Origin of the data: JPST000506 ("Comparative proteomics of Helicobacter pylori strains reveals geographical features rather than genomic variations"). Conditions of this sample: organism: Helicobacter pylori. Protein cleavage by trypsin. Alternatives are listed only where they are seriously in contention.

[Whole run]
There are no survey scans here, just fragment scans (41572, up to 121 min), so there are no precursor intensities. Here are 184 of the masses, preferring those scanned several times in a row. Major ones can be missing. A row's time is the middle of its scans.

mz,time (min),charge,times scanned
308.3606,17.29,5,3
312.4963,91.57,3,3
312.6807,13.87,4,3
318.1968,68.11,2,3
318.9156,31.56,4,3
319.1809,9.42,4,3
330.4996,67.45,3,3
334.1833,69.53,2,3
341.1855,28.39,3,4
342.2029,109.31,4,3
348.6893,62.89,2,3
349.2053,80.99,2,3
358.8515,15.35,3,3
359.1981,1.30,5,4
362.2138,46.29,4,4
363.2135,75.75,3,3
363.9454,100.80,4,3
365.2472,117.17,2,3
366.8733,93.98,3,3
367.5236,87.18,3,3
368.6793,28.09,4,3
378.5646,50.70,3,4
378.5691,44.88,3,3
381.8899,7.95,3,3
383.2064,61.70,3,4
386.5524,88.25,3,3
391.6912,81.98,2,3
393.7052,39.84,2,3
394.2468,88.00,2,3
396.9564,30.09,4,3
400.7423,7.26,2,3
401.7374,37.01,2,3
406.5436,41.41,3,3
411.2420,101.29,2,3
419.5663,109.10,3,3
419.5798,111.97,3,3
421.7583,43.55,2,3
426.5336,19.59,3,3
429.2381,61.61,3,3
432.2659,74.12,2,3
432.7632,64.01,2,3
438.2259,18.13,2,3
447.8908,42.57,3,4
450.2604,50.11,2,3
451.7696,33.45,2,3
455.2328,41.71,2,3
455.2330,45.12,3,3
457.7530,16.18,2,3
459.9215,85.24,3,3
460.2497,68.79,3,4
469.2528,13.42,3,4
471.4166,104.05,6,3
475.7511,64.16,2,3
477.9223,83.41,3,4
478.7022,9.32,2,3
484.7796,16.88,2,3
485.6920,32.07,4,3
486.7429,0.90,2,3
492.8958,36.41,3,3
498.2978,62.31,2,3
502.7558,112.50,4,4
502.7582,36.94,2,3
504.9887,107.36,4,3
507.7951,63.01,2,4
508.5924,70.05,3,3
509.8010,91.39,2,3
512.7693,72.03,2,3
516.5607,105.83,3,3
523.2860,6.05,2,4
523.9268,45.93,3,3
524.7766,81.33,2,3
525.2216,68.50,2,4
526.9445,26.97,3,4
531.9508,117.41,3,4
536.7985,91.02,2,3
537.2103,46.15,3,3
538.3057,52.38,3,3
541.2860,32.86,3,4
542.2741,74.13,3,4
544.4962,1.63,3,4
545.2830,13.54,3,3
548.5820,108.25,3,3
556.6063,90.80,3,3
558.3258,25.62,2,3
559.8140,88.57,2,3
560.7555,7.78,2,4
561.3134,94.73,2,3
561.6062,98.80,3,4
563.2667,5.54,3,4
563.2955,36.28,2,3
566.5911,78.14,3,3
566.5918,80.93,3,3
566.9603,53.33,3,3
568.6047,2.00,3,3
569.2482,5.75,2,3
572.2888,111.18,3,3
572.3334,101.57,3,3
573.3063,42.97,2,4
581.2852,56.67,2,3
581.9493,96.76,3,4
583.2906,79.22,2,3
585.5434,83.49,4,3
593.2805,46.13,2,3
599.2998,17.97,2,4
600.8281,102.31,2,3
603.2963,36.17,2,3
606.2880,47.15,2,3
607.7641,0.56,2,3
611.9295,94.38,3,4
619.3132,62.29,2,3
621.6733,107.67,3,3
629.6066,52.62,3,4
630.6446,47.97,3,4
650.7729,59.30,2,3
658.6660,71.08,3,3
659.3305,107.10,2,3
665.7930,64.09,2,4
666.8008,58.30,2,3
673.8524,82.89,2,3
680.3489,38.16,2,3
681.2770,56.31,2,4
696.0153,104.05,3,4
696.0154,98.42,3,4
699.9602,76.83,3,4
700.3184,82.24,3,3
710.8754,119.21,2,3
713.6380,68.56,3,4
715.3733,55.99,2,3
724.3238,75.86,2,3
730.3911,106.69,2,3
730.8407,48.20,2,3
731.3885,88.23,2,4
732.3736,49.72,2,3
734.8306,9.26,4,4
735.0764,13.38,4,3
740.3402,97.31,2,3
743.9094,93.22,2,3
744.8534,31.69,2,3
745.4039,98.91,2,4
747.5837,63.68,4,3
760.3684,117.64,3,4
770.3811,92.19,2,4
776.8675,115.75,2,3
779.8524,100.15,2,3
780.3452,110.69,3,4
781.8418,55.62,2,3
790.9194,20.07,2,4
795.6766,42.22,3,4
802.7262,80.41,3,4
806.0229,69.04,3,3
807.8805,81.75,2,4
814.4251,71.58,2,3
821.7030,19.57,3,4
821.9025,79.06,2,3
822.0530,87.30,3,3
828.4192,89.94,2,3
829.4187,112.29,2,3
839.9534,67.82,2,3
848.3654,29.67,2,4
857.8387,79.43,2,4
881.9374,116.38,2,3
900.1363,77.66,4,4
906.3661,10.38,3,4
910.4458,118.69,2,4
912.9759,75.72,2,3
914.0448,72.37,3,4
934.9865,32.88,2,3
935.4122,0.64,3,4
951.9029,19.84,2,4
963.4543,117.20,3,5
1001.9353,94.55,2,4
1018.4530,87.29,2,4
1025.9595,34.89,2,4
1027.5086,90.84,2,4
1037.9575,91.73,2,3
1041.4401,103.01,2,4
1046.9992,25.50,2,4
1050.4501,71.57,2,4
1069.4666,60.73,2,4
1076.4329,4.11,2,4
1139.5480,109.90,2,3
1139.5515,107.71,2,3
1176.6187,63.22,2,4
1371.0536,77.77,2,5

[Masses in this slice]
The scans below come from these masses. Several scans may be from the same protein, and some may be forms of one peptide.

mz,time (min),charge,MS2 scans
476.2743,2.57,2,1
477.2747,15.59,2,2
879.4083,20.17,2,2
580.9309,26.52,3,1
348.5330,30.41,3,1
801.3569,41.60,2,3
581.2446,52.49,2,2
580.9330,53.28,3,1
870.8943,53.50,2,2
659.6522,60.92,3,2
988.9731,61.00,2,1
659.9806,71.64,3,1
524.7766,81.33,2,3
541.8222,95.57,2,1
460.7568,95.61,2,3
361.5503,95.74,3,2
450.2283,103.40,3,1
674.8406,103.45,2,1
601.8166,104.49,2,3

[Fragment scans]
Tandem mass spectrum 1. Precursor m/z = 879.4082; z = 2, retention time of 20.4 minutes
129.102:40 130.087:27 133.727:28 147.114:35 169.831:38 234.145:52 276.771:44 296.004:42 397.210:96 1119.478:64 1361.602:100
Sequences that fit: {"RNGDYQQAGEIEYSK": "fairly high, 90%"}
Annotated peaks: 147.11 [y1+], 234.15 [y2+], 397.21 [y3+], 1119.48 [b10+], 1361.60 [b12+], 129.10 [y1-H2O+], 130.09 [y1-NH3+]

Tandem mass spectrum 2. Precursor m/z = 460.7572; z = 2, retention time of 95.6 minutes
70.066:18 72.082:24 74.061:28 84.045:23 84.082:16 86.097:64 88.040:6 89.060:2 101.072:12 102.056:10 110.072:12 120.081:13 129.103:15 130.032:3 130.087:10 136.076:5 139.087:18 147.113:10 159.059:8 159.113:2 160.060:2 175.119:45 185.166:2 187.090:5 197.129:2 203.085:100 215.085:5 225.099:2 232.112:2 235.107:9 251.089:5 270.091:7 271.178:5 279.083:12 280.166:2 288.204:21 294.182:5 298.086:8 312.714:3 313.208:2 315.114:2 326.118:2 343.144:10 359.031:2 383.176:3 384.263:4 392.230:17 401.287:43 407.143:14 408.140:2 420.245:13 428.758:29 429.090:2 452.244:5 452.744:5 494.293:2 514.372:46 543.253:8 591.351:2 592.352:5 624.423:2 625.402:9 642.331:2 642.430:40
Sequences that fit: {"M(ox)MQILIR": "medium, 70%", "MM(ox)QILIR": "very low, 25%"}
Annotated peaks, assuming the first: 175.12 [y1+], 288.20 [y2+], 401.29 [y3+], 514.37 [y4+], 642.43 [y5+], 279.08 [b2+], 407.14 [b3+], 271.18 [y2-NH3+], 384.26 [y3-NH3+], 625.40 [y5-NH3+], 313.21 [y5-NH3++], 215.09 [b2-CH4SO+], 343.14 [b3-CH4SO+], 251.09 [a2+], 428.76 [prec-CH4SO++], 452.24 [prec-NH3++], 84.05 [immonium Q-NH3], 86.10 [immonium L/I], 101.07 [immonium Q], 452.74 [prec-NH3++ isotope]

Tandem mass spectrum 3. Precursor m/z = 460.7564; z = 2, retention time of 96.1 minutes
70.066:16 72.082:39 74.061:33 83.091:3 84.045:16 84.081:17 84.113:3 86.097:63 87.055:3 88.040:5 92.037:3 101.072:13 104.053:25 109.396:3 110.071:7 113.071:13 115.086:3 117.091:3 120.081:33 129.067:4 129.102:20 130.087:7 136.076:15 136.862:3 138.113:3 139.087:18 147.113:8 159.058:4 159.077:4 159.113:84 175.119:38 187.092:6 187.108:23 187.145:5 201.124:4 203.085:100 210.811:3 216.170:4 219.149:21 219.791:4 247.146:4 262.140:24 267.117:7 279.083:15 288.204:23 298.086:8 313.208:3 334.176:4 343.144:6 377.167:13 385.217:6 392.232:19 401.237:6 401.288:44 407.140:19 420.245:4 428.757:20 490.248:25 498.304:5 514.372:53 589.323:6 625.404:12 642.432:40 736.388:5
Sequences that fit: {"M(ox)MQILIR": "medium, 70%", "MM(ox)QILIR": "very low, 25%"}
Annotated peaks, assuming the first: 175.12 [y1+], 288.20 [y2+], 401.29 [y3+], 514.37 [y4+], 642.43 [y5+], 279.08 [b2+], 407.14 [b3+], 625.40 [y5-NH3+], 313.21 [y5-NH3++], 343.14 [b3-CH4SO+], 428.76 [prec-CH4SO++], 84.05 [immonium Q-NH3], 86.10 [immonium L/I], 101.07 [immonium Q], 104.05 [immonium M]

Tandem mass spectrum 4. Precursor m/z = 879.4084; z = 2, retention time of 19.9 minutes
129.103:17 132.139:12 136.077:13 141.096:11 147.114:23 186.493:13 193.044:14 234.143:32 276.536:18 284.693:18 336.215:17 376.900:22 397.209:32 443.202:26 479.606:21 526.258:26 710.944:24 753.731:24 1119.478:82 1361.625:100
The same precursor as scan 1. The peaks in common include that scan's b10+, b12+, y1+, y2+ and y3+.
Sequences that fit: {"RNGDYQQAGEIEYSK": "fairly high, 90%"}
Annotated peaks: 147.11 [y1+], 234.14 [y2+], 397.21 [y3+], 526.26 [y4+], 443.20 [b4+], 1119.48 [b10+], 1361.63 [b12+], 129.10 [y1-H2O+], 136.08 [immonium Y]

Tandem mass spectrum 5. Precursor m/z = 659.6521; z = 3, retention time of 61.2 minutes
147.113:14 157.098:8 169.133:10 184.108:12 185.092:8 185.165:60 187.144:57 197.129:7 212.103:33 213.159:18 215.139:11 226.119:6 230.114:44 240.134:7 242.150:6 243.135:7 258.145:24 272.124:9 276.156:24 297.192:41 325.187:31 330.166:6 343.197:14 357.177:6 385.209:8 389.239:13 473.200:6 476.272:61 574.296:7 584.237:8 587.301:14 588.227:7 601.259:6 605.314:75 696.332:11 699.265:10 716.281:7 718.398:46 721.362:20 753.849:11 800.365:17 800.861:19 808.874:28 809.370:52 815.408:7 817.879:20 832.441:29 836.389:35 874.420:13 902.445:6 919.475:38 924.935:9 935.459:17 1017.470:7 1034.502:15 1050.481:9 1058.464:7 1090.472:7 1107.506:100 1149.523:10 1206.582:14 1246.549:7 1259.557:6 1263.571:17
Sequences that fit: {"GATIQDKNDDSNLESLEK": "high, 99%"}
Annotated peaks: 147.11 [y1+], 276.16 [y2+], 389.24 [y3+], 476.27 [y4+], 605.31 [y5+], 718.40 [y6+], 832.44 [y7+], 919.48 [y8+], 1034.50 [y9+], 1149.52 [y10+], 1263.57 [y11+], 696.33 [y12++], 753.85 [y13++], 817.88 [y14++], 874.42 [y15++], 230.11 [b3+], 343.20 [b4+], 1259.56 [b12+], 258.15 [y2-H2O+], 587.30 [y5-H2O+], 815.41 [y7-NH3+], 902.45 [y8-NH3+], 1017.47 [y9-NH3+], 1246.55 [y11-NH3+], 808.87 [y14-H2O++], 809.37 [y14-NH3++], 212.10 [b3-H2O+], 325.19 [b4-H2O+], 187.14 [int(TI-CO)], 197.13 [int(TI-H2O)], 215.14 [int(TI)], 242.15 [int(IQ)], 243.14 [int(LE)], 330.17 [int(LES)], 357.18 [int(IQD)], 473.20 [int(DKND)]
Looks chimeric with: IVGDVDFNNAQK/2 at m/z 660.33, with 213.16 [b2+], 385.21 [b4+], 574.30 [y5+], 721.36 [y6+], 836.39 [y7+], 935.46 [y8+], 1050.48 [y9+], 1107.51 [y10+], 1206.58 [y11+]

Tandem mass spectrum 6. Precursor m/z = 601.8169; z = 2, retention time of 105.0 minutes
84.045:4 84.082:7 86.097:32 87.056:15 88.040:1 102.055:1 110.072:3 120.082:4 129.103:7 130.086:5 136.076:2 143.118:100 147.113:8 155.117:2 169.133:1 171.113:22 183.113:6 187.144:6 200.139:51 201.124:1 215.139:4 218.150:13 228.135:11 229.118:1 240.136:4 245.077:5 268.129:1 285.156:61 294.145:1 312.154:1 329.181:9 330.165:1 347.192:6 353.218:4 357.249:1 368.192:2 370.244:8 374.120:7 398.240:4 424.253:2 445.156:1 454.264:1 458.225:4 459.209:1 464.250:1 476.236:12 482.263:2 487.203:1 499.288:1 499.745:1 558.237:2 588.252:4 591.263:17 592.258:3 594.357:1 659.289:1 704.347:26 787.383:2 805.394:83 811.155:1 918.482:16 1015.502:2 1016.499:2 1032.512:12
Sequences that fit: {"GINITLDEEAK": "high, 99%"}
Annotated peaks: 147.11 [y1+], 218.15 [y2+], 347.19 [y3+], 476.24 [y4+], 591.26 [y5+], 704.35 [y6+], 805.39 [y7+], 918.48 [y8+], 171.11 [b2+], 285.16 [b3+], 398.24 [b4+], 499.29 [b5+], 129.10 [y1-H2O+], 130.09 [y1-NH3+], 200.14 [y2-H2O+], 201.12 [y2-NH3+], 329.18 [y3-H2O+], 330.17 [y3-NH3+], 458.23 [y4-H2O+], 459.21 [y4-NH3+], 787.38 [y7-H2O+], 1015.50 [y9-NH3+], 268.13 [b3-NH3+], 482.26 [b5-NH3+], 594.36 [b6-H2O+], 143.12 [a2+], 370.24 [a4+], 187.14 [int(IT-CO)], 215.14 [int(IT)], 228.14 [int(IN)], 229.12 [int(LD)], 245.08 [int(DE)], 374.12 [int(DEE)], 445.16 [int(DEEA)], 487.20 [int(LDEE)], 84.05 [immonium E-H2O], 84.08 [immonium K-NH3], 86.10 [immonium L/I], 87.06 [immonium N], 88.04 [immonium D], 102.06 [immonium E], 1016.50 [y9-NH3+ isotope]

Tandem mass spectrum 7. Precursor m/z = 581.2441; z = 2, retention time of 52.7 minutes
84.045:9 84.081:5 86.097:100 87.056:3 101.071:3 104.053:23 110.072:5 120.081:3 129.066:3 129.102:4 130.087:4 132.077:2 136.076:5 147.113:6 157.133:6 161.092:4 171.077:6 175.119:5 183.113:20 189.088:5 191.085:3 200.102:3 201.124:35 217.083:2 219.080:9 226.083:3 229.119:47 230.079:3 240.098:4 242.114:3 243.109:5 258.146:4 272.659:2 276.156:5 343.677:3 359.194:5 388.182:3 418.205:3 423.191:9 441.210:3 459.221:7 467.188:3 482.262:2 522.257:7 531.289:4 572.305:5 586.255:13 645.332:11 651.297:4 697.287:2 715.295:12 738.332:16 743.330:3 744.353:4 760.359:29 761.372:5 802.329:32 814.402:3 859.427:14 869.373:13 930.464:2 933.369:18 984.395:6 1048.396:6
Sequences that fit: {"IDMSEYM(ox)EK": "high, 99%"}
Annotated peaks: 147.11 [y1+], 276.16 [y2+], 423.19 [y3+], 586.26 [y4+], 715.30 [y5+], 802.33 [y6+], 933.37 [y7+], 467.19 [y7++], 1048.40 [y8+], 229.12 [b2+], 129.10 [y1-H2O+], 130.09 [y1-NH3+], 258.15 [y2-H2O+], 359.19 [y3-CH4SO+], 522.26 [y4-CH4SO+], 651.30 [y5-CH4SO+], 697.29 [y5-H2O+], 738.33 [y6-CH4SO+], 869.37 [y7-CH4SO+], 984.40 [y8-CH4SO+], 201.12 [a2+], 189.09 [int(SE-CO)], 191.09 [int(MS-CO)], 217.08 [int(SE)], 219.08 [int(MS)], 84.05 [immonium E-H2O], 84.08 [immonium K-NH3], 86.10 [immonium L/I], 104.05 [immonium M], 136.08 [immonium Y]

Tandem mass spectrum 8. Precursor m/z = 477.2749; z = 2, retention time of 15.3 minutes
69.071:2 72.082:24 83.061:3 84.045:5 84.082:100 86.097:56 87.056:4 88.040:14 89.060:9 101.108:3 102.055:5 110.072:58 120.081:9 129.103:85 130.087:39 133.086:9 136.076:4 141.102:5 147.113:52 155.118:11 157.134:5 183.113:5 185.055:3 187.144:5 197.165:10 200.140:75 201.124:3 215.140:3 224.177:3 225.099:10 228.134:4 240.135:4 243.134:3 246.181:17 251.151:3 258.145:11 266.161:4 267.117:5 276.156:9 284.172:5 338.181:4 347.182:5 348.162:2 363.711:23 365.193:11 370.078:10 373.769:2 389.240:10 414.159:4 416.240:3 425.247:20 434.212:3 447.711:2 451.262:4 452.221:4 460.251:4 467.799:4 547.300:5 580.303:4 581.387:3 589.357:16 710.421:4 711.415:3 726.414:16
Sequences that fit: {"NIHSILEK": "high, 99%"}
Annotated peaks: 147.11 [y1+], 276.16 [y2+], 389.24 [y3+], 589.36 [y5+], 726.41 [y6+], 363.71 [y6++], 228.13 [b2+], 365.19 [b3+], 452.22 [b4+], 129.10 [y1-H2O+], 130.09 [y1-NH3+], 258.15 [y2-H2O+], 347.18 [b3-H2O+], 434.21 [b4-H2O+], 547.30 [b5-H2O+], 87.06 [a1+], 200.14 [a2+], 183.11 [int(SI-H2O)], 201.12 [int(SI)], 215.14 [int(LE-CO)], 225.10 [int(HS)], 243.13 [int(LE)], 251.15 [int(IH)], 338.18 [int(IHS)], 84.05 [immonium E-H2O], 84.08 [immonium K-NH3], 86.10 [immonium L/I], 101.11 [immonium K], 102.06 [immonium E], 110.07 [immonium H]

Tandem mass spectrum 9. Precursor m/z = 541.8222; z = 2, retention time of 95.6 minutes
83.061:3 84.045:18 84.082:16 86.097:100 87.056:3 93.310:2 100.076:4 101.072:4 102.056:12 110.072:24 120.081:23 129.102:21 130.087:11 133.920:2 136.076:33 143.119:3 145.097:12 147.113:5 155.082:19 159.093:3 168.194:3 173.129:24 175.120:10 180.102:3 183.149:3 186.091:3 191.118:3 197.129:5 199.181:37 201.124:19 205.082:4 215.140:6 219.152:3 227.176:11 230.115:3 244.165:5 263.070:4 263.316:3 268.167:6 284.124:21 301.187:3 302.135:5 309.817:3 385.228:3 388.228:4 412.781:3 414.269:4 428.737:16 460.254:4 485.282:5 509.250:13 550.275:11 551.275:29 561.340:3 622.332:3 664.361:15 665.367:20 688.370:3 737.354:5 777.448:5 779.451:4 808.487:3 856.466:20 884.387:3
Sequences that fit: {"LLSAHFLGPK": "high, 99%"}
Annotated peaks: 147.11 [y1+], 244.17 [y2+], 301.19 [y3+], 414.27 [y4+], 561.34 [y5+], 856.47 [y8+], 428.74 [y8++], 485.28 [y9++], 227.18 [b2+], 129.10 [y1-H2O+], 130.09 [y1-NH3+], 199.18 [a2+], 268.17 [int(LGP)], 84.08 [immonium K-NH3], 86.10 [immonium L/I], 110.07 [immonium H], 120.08 [immonium F]

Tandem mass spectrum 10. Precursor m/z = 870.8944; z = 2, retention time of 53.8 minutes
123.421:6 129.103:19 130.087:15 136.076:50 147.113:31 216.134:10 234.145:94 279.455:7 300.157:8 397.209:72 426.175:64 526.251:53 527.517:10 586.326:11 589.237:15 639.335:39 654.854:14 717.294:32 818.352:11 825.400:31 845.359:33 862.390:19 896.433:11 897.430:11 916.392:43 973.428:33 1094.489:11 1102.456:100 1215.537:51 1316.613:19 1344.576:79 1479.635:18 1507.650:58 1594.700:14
Relative to scan 1, the neutral mass is about 17.03 Da lighter. Recurring here: that scan's y1+, y2+ and y3+. Shifted by that mass: that scan's b10+ to 1102.46, b12+ to 1344.58.
Sequences that fit: {"RN(-nh3)GDYQQAGEIEYSK": "medium, 70%"}
Annotated peaks: 147.11 [y1+], 234.15 [y2+], 397.21 [y3+], 526.25 [y4+], 639.34 [y5+], 825.40 [y7+], 896.43 [y8+], 426.18 [b4+], 589.24 [b5+], 717.29 [b6+], 845.36 [b7+], 916.39 [b8+], 1102.46 [b10+], 1215.54 [b11+], 1344.58 [b12+], 1507.65 [b13+], 129.10 [y1-H2O+], 130.09 [y1-NH3+], 216.13 [y2-H2O+], 862.39 [prec-NH3++], 300.16 [int(GEI)], 136.08 [immonium Y], 897.43 [y8+ isotope]

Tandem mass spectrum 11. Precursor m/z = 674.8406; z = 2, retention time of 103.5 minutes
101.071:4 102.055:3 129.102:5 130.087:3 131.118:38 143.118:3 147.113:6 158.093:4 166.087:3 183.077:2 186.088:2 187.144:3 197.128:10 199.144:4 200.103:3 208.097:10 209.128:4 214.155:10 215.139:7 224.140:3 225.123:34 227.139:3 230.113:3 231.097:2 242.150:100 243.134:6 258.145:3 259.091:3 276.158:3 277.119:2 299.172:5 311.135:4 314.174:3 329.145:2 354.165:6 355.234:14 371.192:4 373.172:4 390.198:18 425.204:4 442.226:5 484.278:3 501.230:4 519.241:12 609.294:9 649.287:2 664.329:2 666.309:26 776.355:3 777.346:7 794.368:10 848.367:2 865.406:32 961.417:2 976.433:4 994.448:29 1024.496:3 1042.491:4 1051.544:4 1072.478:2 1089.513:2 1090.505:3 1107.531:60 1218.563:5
Sequences that fit: {"IQLEAQFENEK": "high, 99%"}
Annotated peaks: 147.11 [y1+], 276.16 [y2+], 390.20 [y3+], 519.24 [y4+], 666.31 [y5+], 794.37 [y6+], 865.41 [y7+], 994.45 [y8+], 1107.53 [y9+], 242.15 [b2+], 355.23 [b3+], 484.28 [b4+], 129.10 [y1-H2O+], 130.09 [y1-NH3+], 258.15 [y2-H2O+], 373.17 [y3-NH3+], 501.23 [y4-H2O+], 649.29 [y5-NH3+], 776.36 [y6-H2O+], 777.35 [y6-NH3+], 976.43 [y8-H2O+], 1089.51 [y9-H2O+], 1090.51 [y9-NH3+], 1218.56 [y10-NH3+], 609.29 [y10-H2O++], 224.14 [b2-H2O+], 225.12 [b2-NH3+], 214.16 [a2+], 200.10 [int(AQ)], 215.14 [int(LE-CO)], 243.13 [int(LE)], 277.12 [int(FE)], 311.14 [int(EAQ-H2O)], 314.17 [int(LEA)], 329.15 [int(EAQ)], 371.19 [int(QLE)], 442.23 [int(QLEA)], 101.07 [immonium Q], 102.06 [immonium E]

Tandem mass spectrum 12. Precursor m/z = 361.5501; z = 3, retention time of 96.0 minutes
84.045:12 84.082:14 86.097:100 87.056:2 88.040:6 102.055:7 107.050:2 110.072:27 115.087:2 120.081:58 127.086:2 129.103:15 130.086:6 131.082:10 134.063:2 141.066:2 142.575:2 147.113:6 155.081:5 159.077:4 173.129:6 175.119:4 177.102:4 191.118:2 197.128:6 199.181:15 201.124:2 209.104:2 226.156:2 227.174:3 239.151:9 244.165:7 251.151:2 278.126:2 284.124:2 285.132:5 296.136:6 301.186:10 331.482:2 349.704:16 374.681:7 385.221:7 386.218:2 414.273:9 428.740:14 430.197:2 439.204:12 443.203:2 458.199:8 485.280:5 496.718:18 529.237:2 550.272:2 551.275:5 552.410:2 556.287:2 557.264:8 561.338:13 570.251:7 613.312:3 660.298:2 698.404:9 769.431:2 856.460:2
The same neutral mass as scan 9, at another charge and at about the same time. Shared peaks include that scan's y1+, y2+, y3+, y4+, y5+, y8+, y8++ and y9++.
Sequences that fit: {"LLSAHFLGPK": "high, 99%"}
Annotated peaks: 147.11 [y1+], 244.17 [y2+], 301.19 [y3+], 414.27 [y4+], 561.34 [y5+], 698.40 [y6+], 349.70 [y6++], 769.43 [y7+], 385.22 [y7++], 856.46 [y8+], 428.74 [y8++], 485.28 [y9++], 227.17 [b2+], 129.10 [y1-H2O+], 130.09 [y1-NH3+], 226.16 [y2-H2O+], 199.18 [a2+], 127.09 [int(GP-CO)], 131.08 [int(SA-CO)], 141.07 [int(SA-H2O)], 155.08 [int(GP)], 159.08 [int(SA)], 173.13 [int(LS-CO)], 201.12 [int(LS)], 209.10 [int(AH)], 278.13 [int(SAH-H2O)], 296.14 [int(SAH)], 443.20 [int(SAHF)], 84.08 [immonium K-NH3], 86.10 [immonium L/I], 110.07 [immonium H], 120.08 [immonium F]

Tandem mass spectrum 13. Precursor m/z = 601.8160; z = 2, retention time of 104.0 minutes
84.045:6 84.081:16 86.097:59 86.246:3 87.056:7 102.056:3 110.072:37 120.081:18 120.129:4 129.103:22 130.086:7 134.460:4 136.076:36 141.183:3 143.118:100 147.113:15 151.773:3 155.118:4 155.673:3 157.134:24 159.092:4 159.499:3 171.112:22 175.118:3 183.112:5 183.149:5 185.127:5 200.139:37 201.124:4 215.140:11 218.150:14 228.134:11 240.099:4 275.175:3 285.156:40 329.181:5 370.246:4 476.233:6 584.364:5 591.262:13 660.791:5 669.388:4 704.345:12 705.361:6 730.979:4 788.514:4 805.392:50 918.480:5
The same precursor as scan 6. Recurring here: that scan's b3+, y1+, y2+, y4+, y5+, y6+, y7+ and y8+.
Sequences that fit: {"GINITLDEEAK": "high, 99%"}
Annotated peaks: 147.11 [y1+], 218.15 [y2+], 476.23 [y4+], 591.26 [y5+], 704.35 [y6+], 805.39 [y7+], 918.48 [y8+], 171.11 [b2+], 285.16 [b3+], 129.10 [y1-H2O+], 130.09 [y1-NH3+], 200.14 [y2-H2O+], 201.12 [y2-NH3+], 329.18 [y3-H2O+], 143.12 [a2+], 215.14 [int(IT)], 228.13 [int(IN)], 84.05 [immonium E-H2O], 84.08 [immonium K-NH3], 86.10 [immonium L/I], 87.06 [immonium N], 102.06 [immonium E]

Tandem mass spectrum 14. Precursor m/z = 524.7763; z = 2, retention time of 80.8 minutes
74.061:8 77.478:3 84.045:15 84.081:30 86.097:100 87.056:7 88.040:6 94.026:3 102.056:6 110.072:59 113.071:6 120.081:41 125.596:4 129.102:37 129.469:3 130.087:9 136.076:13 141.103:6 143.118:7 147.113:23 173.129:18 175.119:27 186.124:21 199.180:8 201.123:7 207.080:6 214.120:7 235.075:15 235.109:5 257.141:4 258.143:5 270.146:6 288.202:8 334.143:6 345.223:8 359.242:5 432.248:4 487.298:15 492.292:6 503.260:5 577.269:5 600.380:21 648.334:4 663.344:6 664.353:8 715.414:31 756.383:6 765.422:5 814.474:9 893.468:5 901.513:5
Sequences that fit: {"M(ox)SVDIQALR": "high, 99%"}
Annotated peaks: 175.12 [y1+], 288.20 [y2+], 359.24 [y3+], 487.30 [y4+], 600.38 [y5+], 715.41 [y6+], 814.47 [y7+], 901.51 [y8+], 235.08 [b2+], 334.14 [b3+], 270.15 [b3-CH4SO+], 207.08 [a2+], 84.05 [immonium Q-NH3], 86.10 [immonium L/I], 88.04 [immonium D]

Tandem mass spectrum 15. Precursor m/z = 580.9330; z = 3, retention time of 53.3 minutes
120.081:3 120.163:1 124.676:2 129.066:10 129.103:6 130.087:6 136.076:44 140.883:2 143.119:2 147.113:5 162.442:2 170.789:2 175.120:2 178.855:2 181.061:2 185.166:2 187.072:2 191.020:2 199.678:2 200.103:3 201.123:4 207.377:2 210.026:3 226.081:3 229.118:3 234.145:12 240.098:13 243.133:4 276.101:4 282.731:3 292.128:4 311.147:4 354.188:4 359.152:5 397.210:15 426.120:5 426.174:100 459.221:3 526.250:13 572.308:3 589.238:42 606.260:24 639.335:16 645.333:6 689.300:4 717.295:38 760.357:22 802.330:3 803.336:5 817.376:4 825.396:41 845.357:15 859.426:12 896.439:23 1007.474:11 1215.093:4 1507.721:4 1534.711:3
Relative to scan 1, this peptide measures about 17.02 Da lighter. Shared peaks include that scan's y1+, y2+ and y3+.
Sequences that fit: {"RN(-nh3)GDYQQAGEIEYSK": "medium, 70%"}
Annotated peaks: 147.11 [y1+], 234.15 [y2+], 397.21 [y3+], 526.25 [y4+], 639.34 [y5+], 825.40 [y7+], 896.44 [y8+], 311.15 [b3+], 426.17 [b4+], 589.24 [b5+], 717.30 [b6+], 359.15 [b6++], 845.36 [b7+], 129.10 [y1-H2O+], 130.09 [y1-NH3+], 1007.47 [y9-NH3+], 689.30 [a6+], 129.07 [int(AG)], 187.07 [int(GE)], 200.10 [int(QA)], 243.13 [int(EI)], 292.13 [int(YQ)], 136.08 [immonium Y]

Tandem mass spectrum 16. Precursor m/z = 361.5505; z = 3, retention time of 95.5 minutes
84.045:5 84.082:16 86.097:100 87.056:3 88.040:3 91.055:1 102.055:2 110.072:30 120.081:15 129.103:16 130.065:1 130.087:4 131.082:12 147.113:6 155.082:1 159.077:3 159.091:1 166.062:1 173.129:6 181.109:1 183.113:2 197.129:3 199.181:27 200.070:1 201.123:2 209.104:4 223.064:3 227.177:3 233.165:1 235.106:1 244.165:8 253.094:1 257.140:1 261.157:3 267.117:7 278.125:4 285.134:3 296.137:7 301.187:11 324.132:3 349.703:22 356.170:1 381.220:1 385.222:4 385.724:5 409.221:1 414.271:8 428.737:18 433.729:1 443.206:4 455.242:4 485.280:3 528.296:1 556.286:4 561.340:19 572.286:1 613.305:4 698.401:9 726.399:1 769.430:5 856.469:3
Same neutral mass as scan 9, in a different charge state and at about the same time. Recurring here: scan 9's y1+, y2+, y3+, y4+, y5+, y8+, y8++ and y9++.
Sequences that fit: {"LLSAHFLGPK": "high, 99%"}
Annotated peaks: 147.11 [y1+], 244.17 [y2+], 301.19 [y3+], 414.27 [y4+], 561.34 [y5+], 698.40 [y6+], 349.70 [y6++], 769.43 [y7+], 385.22 [y7++], 856.47 [y8+], 428.74 [y8++], 485.28 [y9++], 227.18 [b2+], 129.10 [y1-H2O+], 130.09 [y1-NH3+], 199.18 [a2+], 131.08 [int(SA-CO)], 155.08 [int(GP)], 159.08 [int(SA)], 173.13 [int(LS-CO)], 181.11 [int(AH-CO)], 183.11 [int(LS-H2O)], 201.12 [int(LS)], 209.10 [int(AH)], 257.14 [int(HF-CO)], 278.13 [int(SAH-H2O)], 285.13 [int(HF)], 296.14 [int(SAH)], 356.17 [int(AHF)], 409.22 [int(LSAH)], 443.21 [int(SAHF)], 455.24 [int(HFLG)], 84.08 [immonium K-NH3], 86.10 [immonium L/I], 110.07 [immonium H], 120.08 [immonium F]

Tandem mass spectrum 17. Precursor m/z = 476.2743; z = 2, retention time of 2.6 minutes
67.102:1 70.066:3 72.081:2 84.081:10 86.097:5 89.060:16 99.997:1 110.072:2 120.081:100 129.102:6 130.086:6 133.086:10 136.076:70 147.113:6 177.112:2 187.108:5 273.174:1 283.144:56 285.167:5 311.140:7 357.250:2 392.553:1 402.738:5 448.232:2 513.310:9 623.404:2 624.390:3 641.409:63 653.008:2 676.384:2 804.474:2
Sequences that fit: {"FYGARPLK": "fairly high, 95%"}
Annotated peaks: 147.11 [y1+], 357.25 [y3+], 641.41 [y6+], 804.47 [y7+], 402.74 [y7++], 311.14 [b2+], 129.10 [y1-H2O+], 130.09 [y1-NH3+], 624.39 [y6-NH3+], 283.14 [a2+], 285.17 [int(GAR)], 448.23 [int(YGAR)], 70.07 [immonium P], 84.08 [immonium K-NH3], 86.10 [immonium L/I], 120.08 [immonium F], 136.08 [immonium Y]

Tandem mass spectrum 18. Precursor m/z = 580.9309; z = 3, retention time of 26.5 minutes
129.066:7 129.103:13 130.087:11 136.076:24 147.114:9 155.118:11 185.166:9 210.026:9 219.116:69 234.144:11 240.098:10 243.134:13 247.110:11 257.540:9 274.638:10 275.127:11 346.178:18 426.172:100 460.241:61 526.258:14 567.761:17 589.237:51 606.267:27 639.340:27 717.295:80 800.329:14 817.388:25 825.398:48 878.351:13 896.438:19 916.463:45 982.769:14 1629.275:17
Relative to scan 4, this peptide measures about 17.03 Da lighter. The peaks in common include that scan's y1+, y2+ and y4+. Moved by the same mass: scan 4's b4+ to 426.17.
Sequences that fit: {"RN(-nh3)GDYQQAGEIEYSK": "medium, 70%"}
Annotated peaks: 147.11 [y1+], 234.14 [y2+], 526.26 [y4+], 639.34 [y5+], 825.40 [y7+], 896.44 [y8+], 426.17 [b4+], 589.24 [b5+], 717.30 [b6+], 129.10 [y1-H2O+], 130.09 [y1-NH3+], 129.07 [int(AG)], 243.13 [int(EI)], 136.08 [immonium Y]

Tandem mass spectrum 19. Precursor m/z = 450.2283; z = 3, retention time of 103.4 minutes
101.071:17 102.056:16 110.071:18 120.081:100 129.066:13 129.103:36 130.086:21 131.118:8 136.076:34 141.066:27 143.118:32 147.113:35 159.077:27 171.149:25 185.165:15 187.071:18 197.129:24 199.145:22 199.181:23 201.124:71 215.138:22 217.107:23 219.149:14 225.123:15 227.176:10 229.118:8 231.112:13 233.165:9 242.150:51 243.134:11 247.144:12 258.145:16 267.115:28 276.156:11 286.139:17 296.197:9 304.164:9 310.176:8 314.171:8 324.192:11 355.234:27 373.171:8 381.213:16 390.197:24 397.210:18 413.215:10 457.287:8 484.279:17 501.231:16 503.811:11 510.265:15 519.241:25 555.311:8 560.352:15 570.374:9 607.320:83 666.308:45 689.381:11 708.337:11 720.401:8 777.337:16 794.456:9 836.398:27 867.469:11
Same neutral mass as scan 11, at another charge and at about the same time. Recurring here: scan 11's b2+, b3+, b4+, y1+, y2+, y3+, y4+ and y5+.
Sequences that fit: {"IQLEAQFENEK": "high, 99%"}
Annotated peaks: 147.11 [y1+], 276.16 [y2+], 390.20 [y3+], 519.24 [y4+], 666.31 [y5+], 242.15 [b2+], 355.23 [b3+], 484.28 [b4+], 555.31 [b5+], 129.10 [y1-H2O+], 130.09 [y1-NH3+], 258.15 [y2-H2O+], 373.17 [y3-NH3+], 501.23 [y4-H2O+], 777.34 [y6-NH3+], 225.12 [b2-NH3+], 314.17 [int(LEA)], 101.07 [immonium Q], 102.06 [immonium E], 120.08 [immonium F]

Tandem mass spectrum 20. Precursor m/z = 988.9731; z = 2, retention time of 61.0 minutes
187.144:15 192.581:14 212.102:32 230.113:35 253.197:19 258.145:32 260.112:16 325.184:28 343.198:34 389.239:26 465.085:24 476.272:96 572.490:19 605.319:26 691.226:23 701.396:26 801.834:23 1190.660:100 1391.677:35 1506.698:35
Same neutral mass as scan 5, at another charge and at about the same time. The peaks in common include that scan's b3+, b4+, y3+, y4+ and y5+.
Sequences that fit: {"GATIQDKNDDSNLESLEK": "fairly high, 90%"}
Annotated peaks: 389.24 [y3+], 476.27 [y4+], 605.32 [y5+], 1391.68 [y12+], 1506.70 [y13+], 230.11 [b3+], 343.20 [b4+], 258.15 [y2-H2O+], 212.10 [b3-H2O+], 325.18 [b4-H2O+]

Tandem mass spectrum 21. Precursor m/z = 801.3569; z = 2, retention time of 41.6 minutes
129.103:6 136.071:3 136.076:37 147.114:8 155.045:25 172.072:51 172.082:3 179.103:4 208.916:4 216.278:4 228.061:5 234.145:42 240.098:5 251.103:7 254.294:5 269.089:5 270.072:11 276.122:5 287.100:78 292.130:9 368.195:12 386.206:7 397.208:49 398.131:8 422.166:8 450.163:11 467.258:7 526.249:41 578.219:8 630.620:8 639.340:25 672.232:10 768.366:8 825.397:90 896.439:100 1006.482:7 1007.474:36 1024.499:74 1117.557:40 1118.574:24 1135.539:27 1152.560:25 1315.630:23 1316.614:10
Against scan 1, the neutral mass is about 156.10 Da lighter. Recurring here: that scan's y1+, y2+ and y3+.
Sequences that fit: {"NGDYQQAGEIEYSK": "high, 99%"}
Annotated peaks: 147.11 [y1+], 234.15 [y2+], 397.21 [y3+], 526.25 [y4+], 639.34 [y5+], 768.37 [y6+], 825.40 [y7+], 896.44 [y8+], 1024.50 [y9+], 1152.56 [y10+], 1315.63 [y11+], 172.07 [b2+], 287.10 [b3+], 450.16 [b4+], 578.22 [b5+], 129.10 [y1-H2O+], 1006.48 [y9-H2O+], 1007.47 [y9-NH3+], 1135.54 [y10-NH3+], 155.05 [b2-NH3+], 269.09 [b3-H2O+], 270.07 [b3-NH3+], 422.17 [a4+], 251.10 [int(YS)], 292.13 [int(YQ)], 136.08 [immonium Y]

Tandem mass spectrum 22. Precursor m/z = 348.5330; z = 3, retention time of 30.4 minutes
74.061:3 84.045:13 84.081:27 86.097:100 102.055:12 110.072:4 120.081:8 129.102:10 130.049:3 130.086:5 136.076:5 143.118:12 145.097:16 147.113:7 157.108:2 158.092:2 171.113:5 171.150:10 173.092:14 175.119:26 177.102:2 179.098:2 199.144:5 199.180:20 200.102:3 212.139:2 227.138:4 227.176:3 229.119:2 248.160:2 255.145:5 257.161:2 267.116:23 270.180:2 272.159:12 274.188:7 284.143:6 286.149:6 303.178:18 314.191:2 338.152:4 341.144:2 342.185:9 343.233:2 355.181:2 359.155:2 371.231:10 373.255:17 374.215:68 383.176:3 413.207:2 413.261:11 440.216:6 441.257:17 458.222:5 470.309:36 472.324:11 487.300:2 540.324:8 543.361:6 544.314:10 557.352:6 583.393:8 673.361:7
Sequences that fit: {"TAVVEGLAQR": "high, 99%"}
Annotated peaks: 175.12 [y1+], 303.18 [y2+], 374.22 [y3+], 487.30 [y4+], 544.31 [y5+], 673.36 [y6+], 173.09 [b2+], 272.16 [b3+], 371.23 [b4+], 157.11 [y1-H2O+], 158.09 [y1-NH3+], 286.15 [y2-NH3+], 179.10 [y3-NH3++], 74.06 [a1+], 145.10 [a2+], 343.23 [a4+], 143.12 [int(AV-CO)], 171.11 [int(AV)], 171.15 [int(VV-CO)], 199.14 [int(VV)], 200.10 [int(AQ)], 229.12 [int(VE)], 270.18 [int(AVV)], 84.05 [immonium E-H2O], 86.10 [immonium L/I], 102.06 [immonium E]

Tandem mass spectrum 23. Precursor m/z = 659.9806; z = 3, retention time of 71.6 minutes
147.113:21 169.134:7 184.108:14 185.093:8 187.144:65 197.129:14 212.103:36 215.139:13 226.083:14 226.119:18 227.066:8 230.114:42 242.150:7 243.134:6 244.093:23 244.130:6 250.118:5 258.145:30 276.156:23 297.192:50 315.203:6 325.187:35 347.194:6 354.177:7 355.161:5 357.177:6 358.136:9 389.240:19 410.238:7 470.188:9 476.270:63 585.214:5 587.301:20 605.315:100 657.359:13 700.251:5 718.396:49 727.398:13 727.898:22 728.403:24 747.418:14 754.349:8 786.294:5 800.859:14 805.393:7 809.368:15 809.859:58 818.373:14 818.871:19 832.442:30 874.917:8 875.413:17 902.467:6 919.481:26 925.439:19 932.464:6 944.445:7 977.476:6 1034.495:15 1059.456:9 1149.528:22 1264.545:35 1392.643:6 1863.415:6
Compared with scan 5, the neutral mass is about 0.99 Da heavier. The peaks in common include scan 5's y3+, y4+, y5+, y6+, y7+, y8+, y9+ and y10+. Moved by the same mass, divided by the ion's charge: that scan's y11+ to 1264.55, y13++ to 754.35, y14++ to 818.37, y15++ to 874.92.
Sequences that fit: {"GATIQDKN(deam)DDSNLESLEK": "fairly high, 95%"}
Annotated peaks: 147.11 [y1+], 276.16 [y2+], 389.24 [y3+], 476.27 [y4+], 605.32 [y5+], 718.40 [y6+], 832.44 [y7+], 919.48 [y8+], 1034.50 [y9+], 1149.53 [y10+], 1264.55 [y11+], 1392.64 [y12+], 754.35 [y13++], 818.37 [y14++], 874.92 [y15++], 925.44 [y16++], 230.11 [b3+], 944.45 [b9+], 1059.46 [b10+], 258.15 [y2-H2O+], 587.30 [y5-H2O+], 809.37 [y14-H2O++], 809.86 [y14-NH3++], 212.10 [b3-H2O+], 325.19 [b4-H2O+], 187.14 [int(TI-CO)], 197.13 [int(TI-H2O)], 215.14 [int(TI)], 242.15 [int(IQ)], 243.13 [int(LE)], 244.09 [int(QD)], 244.13 [int(DK)], 357.18 [int(IQD)], 818.87 [y14++ isotope], 875.41 [y15++ isotope]

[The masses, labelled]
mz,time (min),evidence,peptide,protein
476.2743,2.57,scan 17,FYGARPLK,clpB
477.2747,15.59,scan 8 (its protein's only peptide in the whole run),NIHSILEK,Sialidase (A0AAE7PAZ7) (rests on one peptide)
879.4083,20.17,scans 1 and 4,RNGDYQQAGEIEYSK,clpB
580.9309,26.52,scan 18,RN(-nh3)GDYQQAGEIEYSK (uncertain),"clpB, if the peptide is right"
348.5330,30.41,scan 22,TAVVEGLAQR,clpB
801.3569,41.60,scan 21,NGDYQQAGEIEYSK,clpB
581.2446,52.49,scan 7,IDMSEYM(ox)EK,a variant or close relative of clpB
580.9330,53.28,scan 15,RN(-nh3)GDYQQAGEIEYSK (uncertain),"clpB, if the peptide is right"
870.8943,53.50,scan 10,RN(-nh3)GDYQQAGEIEYSK (uncertain),"clpB, if the peptide is right"
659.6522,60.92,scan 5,GATIQDKNDDSNLESLEK,a variant or close relative of clpB
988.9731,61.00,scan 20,GATIQDKNDDSNLESLEK,a variant or close relative of clpB
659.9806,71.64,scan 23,GATIQDKN(deam)DDSNLESLEK,a variant or close relative of clpB
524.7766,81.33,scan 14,M(ox)SVDIQALR,a variant or close relative of clpB
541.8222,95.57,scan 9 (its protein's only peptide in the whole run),LLSAHFLGPK,Transporter (A0AB36S2B6) (rests on one peptide)
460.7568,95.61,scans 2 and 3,M(ox)MQILIR (site uncertain),clpB
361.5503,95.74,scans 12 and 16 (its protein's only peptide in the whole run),LLSAHFLGPK,Transporter (A0AB36S2B6) (rests on one peptide)
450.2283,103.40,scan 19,IQLEAQFENEK,clpB
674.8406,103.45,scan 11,IQLEAQFENEK,clpB
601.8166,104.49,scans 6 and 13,GINITLDEEAK,clpB

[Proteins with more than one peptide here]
- Scans 1, 2, 3, 4, 5, 6, 7, 11, 13, 14, 17, 19, 20, 21, 22 and 23: 10 peptides of Chaperone protein ClpB (clpB, P71404) or of its close relatives. Scans 10, 15 and 18 may belong here too.